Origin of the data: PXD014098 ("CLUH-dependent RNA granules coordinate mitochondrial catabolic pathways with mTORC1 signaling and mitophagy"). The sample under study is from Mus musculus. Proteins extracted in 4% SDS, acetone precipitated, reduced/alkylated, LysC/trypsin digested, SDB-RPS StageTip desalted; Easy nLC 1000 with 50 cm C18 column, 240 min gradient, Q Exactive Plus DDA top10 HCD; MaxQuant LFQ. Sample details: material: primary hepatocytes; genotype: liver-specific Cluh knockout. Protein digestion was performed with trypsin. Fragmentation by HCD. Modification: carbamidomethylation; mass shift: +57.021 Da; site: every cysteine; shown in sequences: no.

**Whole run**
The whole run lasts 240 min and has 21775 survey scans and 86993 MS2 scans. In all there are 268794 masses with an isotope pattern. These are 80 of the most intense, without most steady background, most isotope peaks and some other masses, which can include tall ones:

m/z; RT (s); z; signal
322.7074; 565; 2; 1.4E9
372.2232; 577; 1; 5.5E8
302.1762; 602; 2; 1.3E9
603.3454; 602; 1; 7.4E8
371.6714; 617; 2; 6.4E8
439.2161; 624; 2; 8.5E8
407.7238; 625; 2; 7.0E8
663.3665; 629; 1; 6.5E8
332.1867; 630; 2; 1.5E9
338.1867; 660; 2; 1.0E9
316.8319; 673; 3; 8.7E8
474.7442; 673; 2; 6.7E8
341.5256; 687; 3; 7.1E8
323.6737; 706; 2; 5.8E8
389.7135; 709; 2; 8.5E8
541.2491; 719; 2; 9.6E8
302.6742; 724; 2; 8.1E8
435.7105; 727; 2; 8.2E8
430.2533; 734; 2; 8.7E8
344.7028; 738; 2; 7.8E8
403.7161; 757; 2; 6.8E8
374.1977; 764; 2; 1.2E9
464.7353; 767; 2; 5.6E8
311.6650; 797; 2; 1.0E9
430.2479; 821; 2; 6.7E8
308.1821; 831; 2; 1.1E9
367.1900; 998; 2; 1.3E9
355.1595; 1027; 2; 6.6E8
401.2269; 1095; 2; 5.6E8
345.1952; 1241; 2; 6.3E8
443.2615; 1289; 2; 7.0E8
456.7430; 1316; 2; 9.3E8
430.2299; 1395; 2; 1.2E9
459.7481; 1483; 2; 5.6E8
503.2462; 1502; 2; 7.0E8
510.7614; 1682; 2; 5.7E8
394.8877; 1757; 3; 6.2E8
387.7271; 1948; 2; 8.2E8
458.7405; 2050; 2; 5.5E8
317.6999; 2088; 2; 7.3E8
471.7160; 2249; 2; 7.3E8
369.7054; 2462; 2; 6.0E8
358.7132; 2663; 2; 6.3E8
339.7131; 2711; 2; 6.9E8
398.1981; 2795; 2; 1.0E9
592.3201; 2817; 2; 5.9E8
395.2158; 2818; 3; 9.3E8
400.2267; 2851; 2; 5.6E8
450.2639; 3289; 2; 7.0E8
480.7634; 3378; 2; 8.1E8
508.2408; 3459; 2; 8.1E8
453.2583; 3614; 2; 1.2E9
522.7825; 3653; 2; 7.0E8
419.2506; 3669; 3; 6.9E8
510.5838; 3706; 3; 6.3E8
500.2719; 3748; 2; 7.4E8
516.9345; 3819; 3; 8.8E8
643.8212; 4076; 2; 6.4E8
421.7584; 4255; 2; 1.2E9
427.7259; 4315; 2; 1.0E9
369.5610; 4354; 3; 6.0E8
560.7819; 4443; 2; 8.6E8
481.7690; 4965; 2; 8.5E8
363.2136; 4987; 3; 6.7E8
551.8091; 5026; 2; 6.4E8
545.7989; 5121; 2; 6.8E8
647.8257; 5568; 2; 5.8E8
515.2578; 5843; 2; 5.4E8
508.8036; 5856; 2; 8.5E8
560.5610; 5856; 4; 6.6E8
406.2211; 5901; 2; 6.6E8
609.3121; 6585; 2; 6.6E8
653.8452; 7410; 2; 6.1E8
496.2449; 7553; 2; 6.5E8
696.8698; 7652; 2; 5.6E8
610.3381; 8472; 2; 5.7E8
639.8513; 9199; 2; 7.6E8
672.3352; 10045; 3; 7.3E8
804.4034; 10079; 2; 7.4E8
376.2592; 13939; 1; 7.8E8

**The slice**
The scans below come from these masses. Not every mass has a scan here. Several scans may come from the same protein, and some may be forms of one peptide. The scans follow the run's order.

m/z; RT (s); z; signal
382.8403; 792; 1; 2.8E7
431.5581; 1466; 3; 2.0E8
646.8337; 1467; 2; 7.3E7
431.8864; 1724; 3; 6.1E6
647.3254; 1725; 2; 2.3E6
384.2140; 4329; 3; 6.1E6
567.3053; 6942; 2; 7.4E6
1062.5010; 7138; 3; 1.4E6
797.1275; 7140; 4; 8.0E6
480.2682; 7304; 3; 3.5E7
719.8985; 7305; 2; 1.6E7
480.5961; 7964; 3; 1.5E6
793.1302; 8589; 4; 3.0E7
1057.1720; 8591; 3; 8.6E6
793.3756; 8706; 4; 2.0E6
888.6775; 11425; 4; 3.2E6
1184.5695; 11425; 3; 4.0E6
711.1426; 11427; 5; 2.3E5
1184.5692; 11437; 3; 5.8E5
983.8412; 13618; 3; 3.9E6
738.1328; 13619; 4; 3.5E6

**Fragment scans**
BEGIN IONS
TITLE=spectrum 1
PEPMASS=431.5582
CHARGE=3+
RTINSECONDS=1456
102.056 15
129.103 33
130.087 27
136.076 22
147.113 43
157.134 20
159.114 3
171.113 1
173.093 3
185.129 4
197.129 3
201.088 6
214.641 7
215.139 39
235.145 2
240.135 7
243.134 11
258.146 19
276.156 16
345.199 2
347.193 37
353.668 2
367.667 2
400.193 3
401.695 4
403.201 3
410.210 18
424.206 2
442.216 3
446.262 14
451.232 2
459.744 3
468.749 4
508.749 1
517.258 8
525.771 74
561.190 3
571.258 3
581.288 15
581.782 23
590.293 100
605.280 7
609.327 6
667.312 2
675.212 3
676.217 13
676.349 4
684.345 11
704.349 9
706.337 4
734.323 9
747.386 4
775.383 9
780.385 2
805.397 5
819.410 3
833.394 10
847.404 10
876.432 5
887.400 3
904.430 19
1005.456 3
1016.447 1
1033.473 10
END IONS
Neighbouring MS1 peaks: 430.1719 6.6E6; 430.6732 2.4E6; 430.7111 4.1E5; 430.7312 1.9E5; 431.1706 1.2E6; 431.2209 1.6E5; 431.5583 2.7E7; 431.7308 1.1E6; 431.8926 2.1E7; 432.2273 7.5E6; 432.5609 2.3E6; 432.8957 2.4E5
Rank 1: LENRGNYVAEK 99%
Fragment annotation:
- 102.06: imm. E
- 129.10: y1-H2O
- 130.09: y1-NH3
- 136.08: imm. Y
- 147.11: y1
- 171.11: VA internal
- 173.09: AE-CO internal
- 201.09: AE internal
- 215.14: a2
- 243.13: b2
- 258.15: y2-H2O
- 276.16: y2
- 347.19: y3
- 400.19: ENR internal
- 424.21: b7 2+
- 442.22: NRGN internal
- 446.26: y4
- 459.74: y8-H2O 2+
- 468.75: y8 2+
- 517.26: y9-NH3 2+
- 525.77: y9 2+
- 581.29: y10-H2O 2+
- 581.78: y10-NH3 2+
- 590.29: y10 2+
- 609.33: y5
- 667.31: b6-NH3
- 684.35: b6
- 706.34: y6-NH3
- 780.39: y7
- 819.41: a7
- 847.40: b7

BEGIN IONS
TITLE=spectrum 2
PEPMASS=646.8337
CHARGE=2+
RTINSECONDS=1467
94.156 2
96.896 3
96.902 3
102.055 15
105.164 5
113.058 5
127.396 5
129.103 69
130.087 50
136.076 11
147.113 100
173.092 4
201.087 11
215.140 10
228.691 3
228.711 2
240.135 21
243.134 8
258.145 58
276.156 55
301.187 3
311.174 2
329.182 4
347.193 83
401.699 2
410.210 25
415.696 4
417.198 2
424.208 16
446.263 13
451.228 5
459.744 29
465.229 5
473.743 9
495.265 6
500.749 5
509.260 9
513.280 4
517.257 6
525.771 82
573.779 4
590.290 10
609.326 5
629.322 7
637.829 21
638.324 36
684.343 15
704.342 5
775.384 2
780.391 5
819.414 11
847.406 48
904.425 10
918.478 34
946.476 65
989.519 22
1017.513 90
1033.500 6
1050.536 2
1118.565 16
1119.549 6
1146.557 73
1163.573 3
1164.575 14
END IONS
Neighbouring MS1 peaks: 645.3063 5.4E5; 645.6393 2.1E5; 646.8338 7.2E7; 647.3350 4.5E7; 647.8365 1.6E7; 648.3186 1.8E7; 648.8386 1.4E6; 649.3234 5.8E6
The same neutral mass as scan 1, in a different charge state and at about the same time. Shared peaks include that scan's y1, y2, y3, y4, y5, y7, y9 2+ and y10 2+.
Rank 1: LENRGNYVAEK 99%
Fragment annotation:
- 102.06: imm. E
- 129.10: y1-H2O
- 130.09: y1-NH3
- 136.08: imm. Y
- 147.11: y1
- 173.09: AE-CO internal
- 201.09: AE internal
- 215.14: a2
- 243.13: b2
- 258.15: y2-H2O
- 276.16: y2
- 329.18: a3
- 347.19: y3
- 415.70: b7-NH3 2+
- 424.21: b7 2+
- 446.26: y4
- 459.74: y8-H2O 2+
- 465.23: b8-NH3 2+
- 473.74: b8 2+
- 495.27: b4-H2O
- 500.75: b9-NH3 2+
- 509.26: b9 2+
- 513.28: b4
- 517.26: y9-NH3 2+
- 525.77: y9 2+
- 573.78: b10 2+
- 590.29: y10 2+
- 609.33: y5
- 637.83: precursor-H2O 2+
- 638.32: precursor-NH3 2+
- 684.34: b6
- 780.39: y7
- 819.41: a7
- 847.41: b7
- 918.48: y8-H2O
- 946.48: b8
- 989.52: a9
- 1017.51: b9
- 1033.50: y9-NH3
- 1050.54: y9
- 1118.57: a10
- 1146.56: b10

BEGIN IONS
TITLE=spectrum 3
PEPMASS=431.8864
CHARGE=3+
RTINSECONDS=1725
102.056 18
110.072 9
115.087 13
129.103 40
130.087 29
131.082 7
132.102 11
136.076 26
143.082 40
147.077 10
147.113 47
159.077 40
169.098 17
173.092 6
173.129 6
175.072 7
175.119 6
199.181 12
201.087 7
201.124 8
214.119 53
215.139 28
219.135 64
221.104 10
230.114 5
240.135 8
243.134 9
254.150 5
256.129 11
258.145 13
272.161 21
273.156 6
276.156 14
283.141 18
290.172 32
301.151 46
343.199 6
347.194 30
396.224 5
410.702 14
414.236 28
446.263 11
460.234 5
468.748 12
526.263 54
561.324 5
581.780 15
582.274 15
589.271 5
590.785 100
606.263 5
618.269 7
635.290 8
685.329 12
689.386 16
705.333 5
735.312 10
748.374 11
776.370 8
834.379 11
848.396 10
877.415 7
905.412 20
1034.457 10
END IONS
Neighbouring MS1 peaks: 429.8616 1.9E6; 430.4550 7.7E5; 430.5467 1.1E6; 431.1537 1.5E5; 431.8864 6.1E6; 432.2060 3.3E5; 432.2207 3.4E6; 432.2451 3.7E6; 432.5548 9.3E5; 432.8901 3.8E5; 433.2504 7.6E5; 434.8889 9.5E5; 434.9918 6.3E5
Against scan 2, the neutral mass is about 0.98 Da heavier. Shared peaks include scan 2's b2, y1, y2, y3 and y4. Shifted by that mass, divided by the ion's charge: scan 2's b6 to 685.33, b7 to 848.40, y9 2+ to 526.26, y10 2+ to 590.79.
Rank 1: LEN(deam)RGNYVAEK 90%; LENRGN(deam)YVAEK 10%
The fragments leave the site open.
Fragment annotation, assuming the first:
- 102.06: imm. E
- 129.10: y1-H2O
- 130.09: y1-NH3
- 136.08: imm. Y
- 147.11: y1
- 215.14: a2
- 243.13: b2
- 258.15: y2-H2O
- 276.16: y2
- 347.19: y3
- 446.26: y4
- 460.23: y8-NH3 2+
- 468.75: y8 2+
- 526.26: y9 2+
- 581.78: y10-H2O 2+
- 582.27: y10-NH3 2+
- 590.79: y10 2+
- 685.33: b6
- 848.40: b7

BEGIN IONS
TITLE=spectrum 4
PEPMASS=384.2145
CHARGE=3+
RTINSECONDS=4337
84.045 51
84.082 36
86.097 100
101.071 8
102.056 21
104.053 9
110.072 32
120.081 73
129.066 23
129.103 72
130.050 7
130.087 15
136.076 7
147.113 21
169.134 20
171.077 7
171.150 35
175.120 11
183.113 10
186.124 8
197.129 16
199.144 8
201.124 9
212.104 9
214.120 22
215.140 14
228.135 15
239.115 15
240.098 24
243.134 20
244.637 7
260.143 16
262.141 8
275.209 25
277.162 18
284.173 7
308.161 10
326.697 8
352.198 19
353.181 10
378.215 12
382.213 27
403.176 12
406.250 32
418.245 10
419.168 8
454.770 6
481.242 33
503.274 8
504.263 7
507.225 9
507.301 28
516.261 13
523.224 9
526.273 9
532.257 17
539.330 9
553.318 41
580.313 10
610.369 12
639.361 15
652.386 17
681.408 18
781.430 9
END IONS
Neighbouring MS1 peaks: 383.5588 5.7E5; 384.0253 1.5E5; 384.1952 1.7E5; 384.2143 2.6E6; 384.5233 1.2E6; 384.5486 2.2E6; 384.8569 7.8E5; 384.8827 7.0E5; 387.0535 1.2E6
Rank 1: QQLEVFMKK 99%
Fragment annotation:
- 84.05: imm. E-H2O
- 84.08: imm. K-NH3
- 86.10: imm. L/I
- 101.07: a1
- 102.06: imm. E
- 104.05: imm. M
- 120.08: imm. F
- 129.10: y1-H2O
- 130.09: y1-NH3
- 147.11: y1
- 215.14: LE-CO internal
- 239.12: b2-H2O
- 240.10: b2-NH3
- 243.13: LE internal
- 260.14: MK internal
- 275.21: y2
- 277.16: y4 2+
- 326.70: y5 2+
- 352.20: b3-H2O
- 353.18: b3-NH3
- 378.22: precursor-H2O 3+
- 382.21: y6-H2O 2+
- 406.25: y3
- 481.24: b4-H2O
- 503.27: y8-NH3 2+
- 507.23: EVFM internal
- 553.32: y4
- 580.31: b5-H2O
- 652.39: y5
- 781.43: y6

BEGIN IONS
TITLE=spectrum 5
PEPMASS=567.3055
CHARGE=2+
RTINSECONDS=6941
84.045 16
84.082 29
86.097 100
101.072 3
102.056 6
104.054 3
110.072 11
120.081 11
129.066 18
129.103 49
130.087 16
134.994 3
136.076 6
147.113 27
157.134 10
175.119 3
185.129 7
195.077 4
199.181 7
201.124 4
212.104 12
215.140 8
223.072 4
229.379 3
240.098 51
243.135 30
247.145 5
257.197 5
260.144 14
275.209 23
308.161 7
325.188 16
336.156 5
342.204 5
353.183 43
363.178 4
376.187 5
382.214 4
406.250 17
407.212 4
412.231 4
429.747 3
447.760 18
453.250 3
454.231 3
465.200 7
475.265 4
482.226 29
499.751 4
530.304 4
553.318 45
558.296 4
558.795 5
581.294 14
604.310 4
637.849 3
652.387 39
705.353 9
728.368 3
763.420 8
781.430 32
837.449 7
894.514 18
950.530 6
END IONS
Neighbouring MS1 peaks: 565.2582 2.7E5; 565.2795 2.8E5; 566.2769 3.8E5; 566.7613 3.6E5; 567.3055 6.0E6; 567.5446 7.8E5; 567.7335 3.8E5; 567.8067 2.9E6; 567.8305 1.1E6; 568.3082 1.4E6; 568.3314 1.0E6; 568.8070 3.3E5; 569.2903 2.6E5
Against scan 4, the neutral mass is about 17.03 Da lighter. The peaks in common include that scan's y1, y2, y3, y4, y5 and y6.
Rank 1: (pyro)-QQLEVFMKK 99%
Fragment annotation:
- 84.05: a1
- 84.08: imm. K-NH3
- 86.10: imm. L/I
- 101.07: imm. Q
- 102.06: imm. E
- 104.05: imm. M
- 120.08: imm. F
- 129.10: y1-H2O
- 130.09: y1-NH3
- 147.11: y1
- 212.10: a2
- 215.14: LE-CO internal
- 223.07: b2-NH3
- 240.10: b2
- 243.14: LE internal
- 247.15: VF internal
- 257.20: y2-H2O
- 260.14: MK internal
- 275.21: y2
- 325.19: a3
- 336.16: b3-NH3
- 342.20: LEV internal
- 353.18: b3
- 376.19: EVF internal
- 382.21: y6-H2O 2+
- 406.25: y3
- 407.21: FMK internal
- 447.76: y7 2+
- 454.23: a4
- 465.20: b4-NH3
- 482.23: b4
- 553.32: y4
- 558.30: precursor-H2O 2+
- 558.80: precursor-NH3 2+
- 581.29: b5
- 652.39: y5
- 728.37: b6
- 763.42: y6-H2O
- 781.43: y6
- 894.51: y7

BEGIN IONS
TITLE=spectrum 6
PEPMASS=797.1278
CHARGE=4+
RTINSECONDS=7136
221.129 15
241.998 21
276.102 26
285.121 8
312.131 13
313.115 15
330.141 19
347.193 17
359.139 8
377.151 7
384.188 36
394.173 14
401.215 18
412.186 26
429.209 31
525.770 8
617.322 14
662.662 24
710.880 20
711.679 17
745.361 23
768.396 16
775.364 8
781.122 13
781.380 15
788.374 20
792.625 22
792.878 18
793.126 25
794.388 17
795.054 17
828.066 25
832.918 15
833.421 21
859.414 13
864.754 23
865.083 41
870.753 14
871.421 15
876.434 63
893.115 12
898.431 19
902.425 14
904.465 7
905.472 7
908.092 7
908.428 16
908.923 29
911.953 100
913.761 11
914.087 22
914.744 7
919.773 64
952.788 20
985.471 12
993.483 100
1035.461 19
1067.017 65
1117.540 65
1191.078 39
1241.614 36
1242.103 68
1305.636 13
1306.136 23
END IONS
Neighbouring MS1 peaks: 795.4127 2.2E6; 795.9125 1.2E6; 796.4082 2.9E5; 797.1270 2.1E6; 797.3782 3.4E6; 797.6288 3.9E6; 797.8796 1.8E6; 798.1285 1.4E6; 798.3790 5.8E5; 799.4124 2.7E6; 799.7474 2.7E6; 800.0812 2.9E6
Rank 1: AGSNVM(ox)QTFTFYASEDKLENRGNYVAEK 99%
Fragment annotation:
- 276.10: M(ox)Q internal
- 312.13: b4-H2O
- 313.12: b4-NH3
- 330.14: b4
- 347.19: y3
- 359.14: M(ox)QT-H2O internal
- 377.15: M(ox)QT internal
- 401.22: a5
- 412.19: b5-NH3
- 429.21: b5
- 525.77: y9 2+
- 662.66: y17 3+
- 710.88: y12 2+
- 711.68: y18 3+
- 745.36: y19 3+
- 768.40: y13 2+
- 792.63: precursor-H2O 4+
- 792.88: precursor-NH3 4+
- 793.13: precursor-NH3 4+ M+1
- 794.39: y20 3+
- 828.07: y21 3+
- 832.92: y14 2+
- 833.42: y14 2+ M+1
- 870.75: y22 3+
- 876.43: y15 2+
- 911.95: y16 2+
- 914.09: b24 3+
- 919.77: y23 3+
- 952.79: y24 3+
- 993.48: y17 2+
- 1035.46: b10-H2O
- 1067.02: y18 2+
- 1117.54: y19 2+
- 1191.08: y20 2+
- 1241.61: y21 2+
- 1305.64: y22 2+
- 1306.14: y22 2+ M+1

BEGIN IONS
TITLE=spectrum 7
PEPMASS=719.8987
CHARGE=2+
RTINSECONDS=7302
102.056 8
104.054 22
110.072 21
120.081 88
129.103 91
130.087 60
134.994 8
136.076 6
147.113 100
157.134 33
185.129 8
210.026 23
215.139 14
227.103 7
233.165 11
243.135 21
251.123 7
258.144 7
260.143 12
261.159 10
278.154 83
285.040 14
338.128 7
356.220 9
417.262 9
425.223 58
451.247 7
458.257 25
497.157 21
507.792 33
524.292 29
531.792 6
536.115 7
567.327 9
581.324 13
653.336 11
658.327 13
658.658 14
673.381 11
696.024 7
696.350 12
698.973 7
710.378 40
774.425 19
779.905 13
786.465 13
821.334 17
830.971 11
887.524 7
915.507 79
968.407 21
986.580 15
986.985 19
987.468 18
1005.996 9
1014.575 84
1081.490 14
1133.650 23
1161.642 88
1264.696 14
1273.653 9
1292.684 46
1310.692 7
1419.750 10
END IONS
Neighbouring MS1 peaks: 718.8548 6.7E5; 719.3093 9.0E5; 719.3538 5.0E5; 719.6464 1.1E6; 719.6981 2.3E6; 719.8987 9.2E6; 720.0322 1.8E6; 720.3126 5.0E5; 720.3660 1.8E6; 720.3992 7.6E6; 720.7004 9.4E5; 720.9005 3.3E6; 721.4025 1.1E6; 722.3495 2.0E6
Rank 1: IFRQQLEVFMK 99%
Fragment annotation:
- 102.06: imm. E
- 104.05: imm. M
- 120.08: imm. F
- 129.10: y1-H2O
- 130.09: y1-NH3
- 147.11: y1
- 215.14: LE-CO internal
- 233.17: a2
- 243.14: LE internal
- 260.14: y2-H2O
- 261.16: b2
- 278.15: y2
- 417.26: b3
- 425.22: y3
- 458.26: b7 2+
- 507.79: b8 2+
- 524.29: y4
- 581.32: b9 2+
- 653.34: y5
- 673.38: b5
- 786.47: b6
- 915.51: b7
- 986.58: a8
- 1014.58: b8
- 1133.65: a9
- 1161.64: b9
- 1264.70: a10
- 1292.68: b10

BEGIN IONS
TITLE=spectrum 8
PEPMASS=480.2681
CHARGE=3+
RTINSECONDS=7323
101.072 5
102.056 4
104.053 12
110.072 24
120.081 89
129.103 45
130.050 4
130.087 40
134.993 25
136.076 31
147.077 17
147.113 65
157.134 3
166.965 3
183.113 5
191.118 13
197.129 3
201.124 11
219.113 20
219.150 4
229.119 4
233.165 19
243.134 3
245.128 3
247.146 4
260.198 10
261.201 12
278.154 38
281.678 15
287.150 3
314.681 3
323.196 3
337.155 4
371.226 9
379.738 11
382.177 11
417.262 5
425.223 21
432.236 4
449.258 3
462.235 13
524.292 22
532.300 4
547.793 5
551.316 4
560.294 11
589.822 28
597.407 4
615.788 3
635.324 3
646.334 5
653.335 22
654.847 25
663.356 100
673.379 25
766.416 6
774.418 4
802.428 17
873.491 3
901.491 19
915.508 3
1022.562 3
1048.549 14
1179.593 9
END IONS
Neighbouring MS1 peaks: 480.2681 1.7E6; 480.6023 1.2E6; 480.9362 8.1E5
Same neutral mass as scan 7, at another charge and at about the same time. The peaks in common include scan 7's b3, b5, b7, y1, y2, y3, y4 and y5.
Rank 1: IFRQQLEVFMK 99%
Fragment annotation:
- 101.07: imm. Q
- 102.06: imm. E
- 104.05: imm. M
- 120.08: imm. F
- 129.10: y1-H2O
- 130.09: y1-NH3
- 147.11: y1
- 201.12: EV-CO internal
- 219.15: VF-CO internal
- 229.12: EV internal
- 233.17: a2
- 243.13: LE internal
- 247.15: VF internal
- 278.15: y2
- 417.26: b3
- 425.22: y3
- 432.24: FRQ internal
- 524.29: y4
- 560.29: FRQQ internal
- 589.82: y9 2+
- 635.32: y5-H2O
- 653.34: y5
- 654.85: y10-NH3 2+
- 663.36: y10 2+
- 673.38: b5
- 766.42: y6
- 915.51: b7

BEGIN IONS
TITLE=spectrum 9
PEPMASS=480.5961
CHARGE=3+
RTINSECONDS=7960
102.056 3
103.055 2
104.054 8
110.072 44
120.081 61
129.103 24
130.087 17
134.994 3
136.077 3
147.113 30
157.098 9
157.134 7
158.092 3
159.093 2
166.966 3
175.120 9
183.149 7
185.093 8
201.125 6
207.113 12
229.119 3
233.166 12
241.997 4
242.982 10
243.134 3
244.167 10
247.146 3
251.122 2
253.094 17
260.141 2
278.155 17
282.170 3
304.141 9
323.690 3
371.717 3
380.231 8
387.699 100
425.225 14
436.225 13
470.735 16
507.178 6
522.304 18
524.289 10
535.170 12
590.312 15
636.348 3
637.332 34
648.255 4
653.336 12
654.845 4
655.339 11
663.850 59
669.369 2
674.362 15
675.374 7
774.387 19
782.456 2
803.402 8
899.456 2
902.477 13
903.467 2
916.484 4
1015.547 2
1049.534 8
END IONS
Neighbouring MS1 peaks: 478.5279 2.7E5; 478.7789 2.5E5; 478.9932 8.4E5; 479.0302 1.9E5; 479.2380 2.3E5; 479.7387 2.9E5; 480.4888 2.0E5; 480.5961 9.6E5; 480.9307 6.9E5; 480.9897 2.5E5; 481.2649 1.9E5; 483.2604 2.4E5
Compared with scan 7, the neutral mass is about 0.98 Da heavier. The peaks in common include scan 7's y1, y2, y3, y4 and y5. Shifted by that mass: that scan's b5 to 674.36, b7 to 916.48, b8 to 1015.55.
Rank 1: IFRQQ(deam)LEVFMK 55%; IFRQ(deam)QLEVFMK 40%
The fragments leave the site open.
Fragment annotation, assuming the first:
- 102.06: imm. E
- 104.05: imm. M
- 120.08: imm. F
- 129.10: y1-H2O
- 130.09: y1-NH3
- 147.11: y1
- 233.17: a2
- 260.14: y2-H2O
- 278.16: y2
- 425.23: y3
- 524.29: y4
- 590.31: y9 2+
- 653.34: y5
- 654.85: y10-H2O 2+
- 655.34: y10-NH3 2+
- 663.85: y10 2+
- 674.36: b5
- 899.46: b7-NH3
- 916.48: b7
- 1015.55: b8

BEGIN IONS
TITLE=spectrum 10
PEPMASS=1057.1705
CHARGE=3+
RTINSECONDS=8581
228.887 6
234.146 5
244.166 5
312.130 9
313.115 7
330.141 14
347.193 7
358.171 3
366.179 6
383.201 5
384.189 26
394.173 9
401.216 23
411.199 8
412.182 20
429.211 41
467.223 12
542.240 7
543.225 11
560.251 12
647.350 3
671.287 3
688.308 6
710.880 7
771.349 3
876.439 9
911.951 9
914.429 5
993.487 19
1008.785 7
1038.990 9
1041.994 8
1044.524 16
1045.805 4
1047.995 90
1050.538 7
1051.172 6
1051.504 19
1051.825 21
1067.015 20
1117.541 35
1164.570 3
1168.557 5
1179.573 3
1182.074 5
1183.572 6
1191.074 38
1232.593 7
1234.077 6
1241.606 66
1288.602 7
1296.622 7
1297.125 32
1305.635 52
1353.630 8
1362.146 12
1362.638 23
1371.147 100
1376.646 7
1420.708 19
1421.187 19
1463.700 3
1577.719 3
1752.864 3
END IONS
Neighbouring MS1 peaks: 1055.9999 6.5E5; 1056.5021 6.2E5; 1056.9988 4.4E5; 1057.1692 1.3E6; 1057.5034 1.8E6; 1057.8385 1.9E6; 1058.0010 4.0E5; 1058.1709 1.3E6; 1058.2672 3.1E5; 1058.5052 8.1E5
Compared with scan 6, the neutral mass is about 15.99 Da lighter. Recurring here: that scan's y15 2+, y16 2+, y17 2+, y18 2+, y19 2+, y20 2+, y21 2+ and y22 2+.
Rank 1: AGSNVMQTFTFYASEDKLENRGNYVAEK 99%
Fragment annotation:
- 312.13: b4-H2O
- 313.12: b4-NH3
- 330.14: b4
- 347.19: y3
- 358.17: GSNV internal
- 401.22: a5
- 411.20: b5-H2O
- 412.18: b5-NH3
- 429.21: b5
- 542.24: b6-H2O
- 543.23: b6-NH3
- 560.25: b6
- 671.29: b7-NH3
- 688.31: b7
- 710.88: y12 2+
- 771.35: b8-H2O
- 876.44: y15 2+
- 911.95: y16 2+
- 993.49: y17 2+
- 1050.54: y9
- 1051.17: precursor-H2O 3+
- 1051.50: precursor-NH3 3+
- 1067.02: y18 2+
- 1117.54: y19 2+
- 1179.57: y10
- 1182.07: y20-H2O 2+
- 1191.07: y20 2+
- 1232.59: y21-H2O 2+
- 1241.61: y21 2+
- 1296.62: y22-H2O 2+
- 1297.13: y22-NH3 2+
- 1305.64: y22 2+
- 1353.63: b24-H2O 2+
- 1362.15: y23-H2O 2+
- 1362.64: b24 2+
- 1371.15: y23 2+
- 1420.71: y24 2+

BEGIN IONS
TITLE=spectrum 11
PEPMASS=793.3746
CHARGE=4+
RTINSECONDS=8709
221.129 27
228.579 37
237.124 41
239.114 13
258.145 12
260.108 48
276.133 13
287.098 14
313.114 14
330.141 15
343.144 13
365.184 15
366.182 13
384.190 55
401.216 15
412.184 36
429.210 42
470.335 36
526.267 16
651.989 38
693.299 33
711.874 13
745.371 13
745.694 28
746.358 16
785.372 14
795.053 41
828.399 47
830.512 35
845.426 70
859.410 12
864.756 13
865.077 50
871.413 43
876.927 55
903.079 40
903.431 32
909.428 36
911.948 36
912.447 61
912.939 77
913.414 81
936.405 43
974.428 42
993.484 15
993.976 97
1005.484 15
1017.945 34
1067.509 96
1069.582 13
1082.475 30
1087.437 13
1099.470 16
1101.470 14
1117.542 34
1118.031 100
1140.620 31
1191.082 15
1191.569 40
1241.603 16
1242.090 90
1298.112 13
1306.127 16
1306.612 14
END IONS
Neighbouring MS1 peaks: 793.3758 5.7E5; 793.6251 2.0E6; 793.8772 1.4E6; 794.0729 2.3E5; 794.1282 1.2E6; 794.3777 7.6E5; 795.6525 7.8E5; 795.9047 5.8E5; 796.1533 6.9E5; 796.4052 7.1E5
Rank 1: AGSNVMQTFTFYASEDKLEN(deam)RGNYVAEK 50%; AGSNVMQTFTFYASEDKLENRGN(deam)YVAEK 35%
The fragments leave the site open.
Fragment annotation, assuming the first:
- 258.15: y2-H2O
- 313.11: b4-NH3
- 330.14: b4
- 401.22: a5
- 412.18: b5-NH3
- 429.21: b5
- 526.27: y9 2+
- 745.69: y19 3+
- 828.40: y21 3+
- 876.93: y15 2+
- 903.43: y16-H2O 2+
- 912.45: y16 2+
- 993.98: y17 2+
- 1067.51: y18 2+
- 1118.03: y19 2+
- 1191.57: y20 2+
- 1242.09: y21 2+
- 1306.13: y22 2+

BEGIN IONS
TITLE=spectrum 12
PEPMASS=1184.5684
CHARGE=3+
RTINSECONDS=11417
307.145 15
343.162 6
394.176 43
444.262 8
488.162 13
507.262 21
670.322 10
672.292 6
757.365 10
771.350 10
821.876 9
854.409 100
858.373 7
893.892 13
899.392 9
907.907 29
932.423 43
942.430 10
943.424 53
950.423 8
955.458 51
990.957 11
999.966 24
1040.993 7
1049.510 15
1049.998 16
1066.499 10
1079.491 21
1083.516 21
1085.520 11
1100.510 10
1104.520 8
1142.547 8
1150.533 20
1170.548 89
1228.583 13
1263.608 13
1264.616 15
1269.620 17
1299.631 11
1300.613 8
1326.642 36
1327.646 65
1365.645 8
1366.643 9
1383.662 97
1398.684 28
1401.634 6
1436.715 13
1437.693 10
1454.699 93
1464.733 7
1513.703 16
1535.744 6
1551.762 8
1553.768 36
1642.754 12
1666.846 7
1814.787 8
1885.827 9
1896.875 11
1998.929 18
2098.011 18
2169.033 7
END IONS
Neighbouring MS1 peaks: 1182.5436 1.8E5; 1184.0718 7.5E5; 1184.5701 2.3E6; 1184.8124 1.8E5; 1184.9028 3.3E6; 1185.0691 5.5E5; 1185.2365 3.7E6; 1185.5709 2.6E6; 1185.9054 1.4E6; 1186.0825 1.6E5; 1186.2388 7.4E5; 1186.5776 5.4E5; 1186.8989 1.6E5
Rank 1: VNEAACDIARQVADEGDALVAGGVSQTPSYLSCK 99%
Fragment annotation:
- 307.15: y2
- 343.16: b3
- 394.18: y3
- 507.26: y4
- 670.32: y5
- 757.37: y6
- 821.88: b15 2+
- 854.41: y7
- 899.39: b17-NH3 2+
- 907.91: b17 2+
- 943.42: b18 2+
- 955.46: y8
- 990.96: b19-H2O 2+
- 999.97: b19 2+
- 1040.99: b20-NH3 2+
- 1049.51: b20 2+
- 1066.50: y9-NH3
- 1083.52: y9
- 1100.51: b10
- 1104.52: b22-H2O 2+
- 1170.55: y10
- 1228.58: b11
- 1269.62: y11
- 1326.64: y12
- 1327.65: b12
- 1365.65: y13-H2O
- 1366.64: y13-NH3
- 1383.66: y13
- 1398.68: b13
- 1454.70: y14
- 1513.70: b14
- 1535.74: y15-H2O
- 1553.77: y15
- 1642.75: b15
- 1666.85: y16
- 1814.79: b17
- 1885.83: b18
- 1998.93: b19
- 2098.01: b20
- 2169.03: b21

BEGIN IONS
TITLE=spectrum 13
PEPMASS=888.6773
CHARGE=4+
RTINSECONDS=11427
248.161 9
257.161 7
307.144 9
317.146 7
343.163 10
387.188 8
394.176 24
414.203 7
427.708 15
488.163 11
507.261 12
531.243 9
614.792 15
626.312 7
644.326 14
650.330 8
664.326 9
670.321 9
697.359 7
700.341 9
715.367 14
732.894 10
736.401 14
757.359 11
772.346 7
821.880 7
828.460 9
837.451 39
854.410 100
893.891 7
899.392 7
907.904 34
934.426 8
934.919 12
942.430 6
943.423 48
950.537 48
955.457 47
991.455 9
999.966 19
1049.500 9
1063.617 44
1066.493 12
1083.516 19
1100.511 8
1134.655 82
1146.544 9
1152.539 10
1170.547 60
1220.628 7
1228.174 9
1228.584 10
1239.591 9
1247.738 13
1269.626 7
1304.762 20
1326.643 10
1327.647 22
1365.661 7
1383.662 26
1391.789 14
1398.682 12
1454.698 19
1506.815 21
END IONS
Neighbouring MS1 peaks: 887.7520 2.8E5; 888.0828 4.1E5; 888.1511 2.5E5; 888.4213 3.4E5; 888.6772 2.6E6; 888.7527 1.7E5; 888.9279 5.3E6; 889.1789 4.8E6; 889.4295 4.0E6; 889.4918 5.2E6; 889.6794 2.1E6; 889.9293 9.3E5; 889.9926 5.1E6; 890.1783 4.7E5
The same neutral mass as scan 12, at another charge and at about the same time. Recurring here: scan 12's y7, y8, y9, y10, y11, y12, y13 and y14.
Rank 1: VNEAACDIARQVADEGDALVAGGVSQTPSYLSCK 99%
Fragment annotation:
- 307.14: y2
- 317.15: SQT internal
- 343.16: b3
- 394.18: y3
- 414.20: b4
- 427.71: y7 2+
- 507.26: y4
- 614.79: b11 2+
- 626.31: y11-H2O 2+
- 664.33: b12 2+
- 670.32: y5
- 757.36: y6
- 821.88: b15 2+
- 854.41: y7
- 899.39: b17-NH3 2+
- 907.90: b17 2+
- 934.43: b18-H2O 2+
- 934.92: b18-H2O 2+ M+1
- 943.42: b18 2+
- 955.46: y8
- 991.46: b19-NH3 2+
- 999.97: b19 2+
- 1049.50: b20 2+
- 1066.49: y9-NH3
- 1083.52: y9
- 1100.51: b10
- 1152.54: y10-H2O
- 1170.55: y10
- 1228.58: b11
- 1269.63: y11
- 1326.64: y12
- 1327.65: b12
- 1365.66: y13-H2O
- 1383.66: y13
- 1398.68: b13
- 1454.70: y14
Further peaks fit a co-eluting peptide: TAVDSGIALLTNFQVTK [z=2] - y2 248.16, b4 387.19, b6 531.24, b7 644.33, b8 715.37, y6 736.40, y7 837.45, y8 950.54, y9 1063.62, y10 1134.66, y11 1247.74, y12 1304.76, y13 1391.79, y14 1506.82

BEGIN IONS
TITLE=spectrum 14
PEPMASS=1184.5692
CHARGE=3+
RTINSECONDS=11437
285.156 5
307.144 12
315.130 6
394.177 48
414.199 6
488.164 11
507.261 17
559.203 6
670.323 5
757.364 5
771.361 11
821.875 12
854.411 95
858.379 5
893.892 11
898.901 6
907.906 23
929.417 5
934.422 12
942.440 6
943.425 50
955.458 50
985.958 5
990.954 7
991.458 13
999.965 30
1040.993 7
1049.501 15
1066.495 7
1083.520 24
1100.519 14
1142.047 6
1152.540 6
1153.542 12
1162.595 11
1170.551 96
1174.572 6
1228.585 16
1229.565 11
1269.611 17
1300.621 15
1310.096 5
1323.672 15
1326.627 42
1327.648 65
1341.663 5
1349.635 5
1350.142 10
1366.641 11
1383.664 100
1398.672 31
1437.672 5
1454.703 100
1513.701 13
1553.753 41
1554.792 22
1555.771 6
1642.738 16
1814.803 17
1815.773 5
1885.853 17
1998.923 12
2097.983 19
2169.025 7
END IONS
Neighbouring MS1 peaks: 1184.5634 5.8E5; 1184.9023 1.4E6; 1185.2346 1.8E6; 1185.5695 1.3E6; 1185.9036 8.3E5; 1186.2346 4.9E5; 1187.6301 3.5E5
Same precursor as scan 12 and at about the same time. Recurring here: scan 12's y8, y9, y10, y11, y12, y13, y14 and y15.
Rank 1: VNEAACDIARQVADEGDALVAGGVSQTPSYLSCK 99%
Fragment annotation:
- 285.16: VAGG internal
- 307.14: y2
- 315.13: NEA internal
- 394.18: y3
- 414.20: b4
- 507.26: y4
- 670.32: y5
- 757.36: y6
- 821.88: b15 2+
- 854.41: y7
- 898.90: b17-H2O 2+
- 907.91: b17 2+
- 934.42: b18-H2O 2+
- 943.43: b18 2+
- 955.46: y8
- 990.95: b19-H2O 2+
- 991.46: b19-NH3 2+
- 999.97: b19 2+
- 1040.99: b20-NH3 2+
- 1049.50: b20 2+
- 1066.50: y9-NH3
- 1083.52: y9
- 1100.52: b10
- 1142.05: b23 2+
- 1152.54: y10-H2O
- 1170.55: y10
- 1228.59: b11
- 1269.61: y11
- 1326.63: y12
- 1327.65: b12
- 1349.64: b27 2+
- 1350.14: b27 2+ M+1
- 1366.64: y13-NH3
- 1383.66: y13
- 1398.67: b13
- 1437.67: y14-NH3
- 1454.70: y14
- 1513.70: b14
- 1553.75: y15
- 1642.74: b15
- 1814.80: b17
- 1885.85: b18
- 1998.92: b19
- 2097.98: b20
- 2169.03: b21

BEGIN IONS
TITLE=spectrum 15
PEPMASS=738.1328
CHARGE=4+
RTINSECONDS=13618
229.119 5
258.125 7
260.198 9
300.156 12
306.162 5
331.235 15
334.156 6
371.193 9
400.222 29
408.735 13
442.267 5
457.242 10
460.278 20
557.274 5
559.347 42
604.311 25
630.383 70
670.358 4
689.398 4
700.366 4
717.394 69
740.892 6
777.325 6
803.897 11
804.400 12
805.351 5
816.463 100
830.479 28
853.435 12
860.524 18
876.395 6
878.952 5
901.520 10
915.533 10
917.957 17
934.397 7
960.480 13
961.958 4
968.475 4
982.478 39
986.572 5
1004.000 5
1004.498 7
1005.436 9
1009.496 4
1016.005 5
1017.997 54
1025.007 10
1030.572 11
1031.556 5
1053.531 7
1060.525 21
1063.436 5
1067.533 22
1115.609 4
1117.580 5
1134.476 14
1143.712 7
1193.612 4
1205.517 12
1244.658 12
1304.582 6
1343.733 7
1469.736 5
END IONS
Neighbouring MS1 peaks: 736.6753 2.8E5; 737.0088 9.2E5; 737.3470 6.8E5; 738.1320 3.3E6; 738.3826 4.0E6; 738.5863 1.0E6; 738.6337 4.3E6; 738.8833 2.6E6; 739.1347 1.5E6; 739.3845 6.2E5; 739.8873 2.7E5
Rank 1: KNVDFLIAEYFEHVEEAVWAVEALK 99%
Fragment annotation:
- 229.12: VE internal
- 258.13: WA internal
- 260.20: y2
- 300.16: EAV internal
- 331.24: y3
- 371.19: AVEA internal
- 400.22: y7-NH3 2+
- 408.74: y7 2+
- 442.27: y4-H2O
- 457.24: b4
- 460.28: y4
- 559.35: y5
- 604.31: b5
- 630.38: y6
- 689.40: a6
- 700.37: b6-NH3
- 717.39: b6
- 740.89: y13 2+
- 803.90: b13 2+
- 804.40: b13 2+ M+1
- 816.46: y7
- 830.48: b7
- 853.44: b14 2+
- 878.95: y15 2+
- 901.52: b8
- 915.53: y8
- 917.96: b15 2+
- 960.48: y16 2+
- 982.48: b16 2+
- 986.57: y9
- 1016.01: y17-H2O 2+
- 1018.00: b17 2+
- 1025.01: y17 2+
- 1060.53: y18 2+
- 1067.53: b18 2+
- 1115.61: y10
- 1244.66: y11
- 1343.73: y12
- 1469.74: b12

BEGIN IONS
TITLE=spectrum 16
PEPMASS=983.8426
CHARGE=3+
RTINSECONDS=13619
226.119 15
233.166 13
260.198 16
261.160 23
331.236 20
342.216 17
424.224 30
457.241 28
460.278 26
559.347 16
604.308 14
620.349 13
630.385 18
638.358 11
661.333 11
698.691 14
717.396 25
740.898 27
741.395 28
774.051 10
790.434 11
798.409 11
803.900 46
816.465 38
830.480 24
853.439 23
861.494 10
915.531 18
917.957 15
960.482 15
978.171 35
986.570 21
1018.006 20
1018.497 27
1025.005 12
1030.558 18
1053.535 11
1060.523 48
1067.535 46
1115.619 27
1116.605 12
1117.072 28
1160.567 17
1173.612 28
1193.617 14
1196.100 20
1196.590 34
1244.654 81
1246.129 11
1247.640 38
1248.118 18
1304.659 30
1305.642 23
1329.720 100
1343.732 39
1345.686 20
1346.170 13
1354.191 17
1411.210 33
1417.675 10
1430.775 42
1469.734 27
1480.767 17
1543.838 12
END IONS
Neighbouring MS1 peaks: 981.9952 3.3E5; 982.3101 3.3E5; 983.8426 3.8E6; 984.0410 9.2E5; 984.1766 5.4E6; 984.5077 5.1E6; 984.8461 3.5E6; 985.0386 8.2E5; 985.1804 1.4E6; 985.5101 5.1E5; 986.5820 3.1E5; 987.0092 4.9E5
Same neutral mass as scan 15, at another charge and at about the same time. The peaks in common include that scan's y9, y10, y11, y12, y13 2+, y16 2+, y17 2+ and y18 2+.
Rank 1: KNVDFLIAEYFEHVEEAVWAVEALK 99%
Fragment annotation:
- 226.12: b2-NH3
- 233.17: FL-CO internal
- 260.20: y2
- 261.16: FL internal
- 331.24: y3
- 342.22: b3
- 457.24: b4
- 460.28: y4
- 559.35: y5
- 604.31: b5
- 630.39: y6
- 717.40: b6
- 740.90: y13 2+
- 741.40: y13 2+ M+1
- 803.90: b13 2+
- 816.47: y7
- 830.48: b7
- 853.44: b14 2+
- 915.53: y8
- 917.96: b15 2+
- 960.48: y16 2+
- 978.17: precursor-NH3 3+
- 986.57: y9
- 1018.01: b17 2+
- 1025.01: y17 2+
- 1030.56: b9
- 1060.52: y18 2+
- 1067.54: b18 2+
- 1115.62: y10
- 1117.07: y19 2+
- 1160.57: b19 2+
- 1173.61: y20 2+
- 1193.62: b10
- 1196.10: b20 2+
- 1244.65: y11
- 1304.66: y22 2+
- 1343.73: y12
- 1354.19: y23 2+
- 1411.21: y24 2+
- 1469.73: b12
- 1480.77: y13

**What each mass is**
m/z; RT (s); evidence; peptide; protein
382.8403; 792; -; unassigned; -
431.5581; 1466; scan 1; LENRGNYVAEK; Bhmt
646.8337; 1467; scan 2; LENRGNYVAEK; Bhmt
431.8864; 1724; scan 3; LEN(deam)RGNYVAEK (site uncertain); Bhmt
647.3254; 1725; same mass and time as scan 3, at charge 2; LEN(deam)RGNYVAEK (site uncertain); Bhmt
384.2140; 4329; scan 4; QQLEVFMKK; Bhmt
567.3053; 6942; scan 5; (pyro)-QQLEVFMKK; Bhmt
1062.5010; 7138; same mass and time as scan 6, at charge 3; AGSNVM(ox)QTFTFYASEDKLENRGNYVAEK; Bhmt
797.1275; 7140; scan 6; AGSNVM(ox)QTFTFYASEDKLENRGNYVAEK; Bhmt
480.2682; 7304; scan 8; IFRQQLEVFMK; Bhmt
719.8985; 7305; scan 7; IFRQQLEVFMK; Bhmt
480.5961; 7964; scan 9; IFRQQ(deam)LEVFMK (site uncertain); Bhmt
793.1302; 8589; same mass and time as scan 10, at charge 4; AGSNVMQTFTFYASEDKLENRGNYVAEK; Bhmt
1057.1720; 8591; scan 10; AGSNVMQTFTFYASEDKLENRGNYVAEK; Bhmt
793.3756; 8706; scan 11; AGSNVMQTFTFYASEDKLEN(deam)RGNYVAEK (only a guess); Bhmt, if the peptide is right
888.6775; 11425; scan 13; VNEAACDIARQVADEGDALVAGGVSQTPSYLSCK; Bhmt
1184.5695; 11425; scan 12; VNEAACDIARQVADEGDALVAGGVSQTPSYLSCK; Bhmt
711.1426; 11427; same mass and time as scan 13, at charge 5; VNEAACDIARQVADEGDALVAGGVSQTPSYLSCK; Bhmt
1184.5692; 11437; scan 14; VNEAACDIARQVADEGDALVAGGVSQTPSYLSCK; Bhmt
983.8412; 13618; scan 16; KNVDFLIAEYFEHVEEAVWAVEALK; Bhmt
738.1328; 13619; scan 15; KNVDFLIAEYFEHVEEAVWAVEALK; Bhmt

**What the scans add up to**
- Scans 1, 2, 3, 4, 5, 6, 7, 8, 9, 10, 12, 13, 14, 15 and 16: 6 peptides of Betaine--homocysteine S-methyltransferase 1 (Bhmt, O35490). These scans cover residues 66-93, 99-132 and 140-175 of its 407 residues. Scan 11 may belong here too.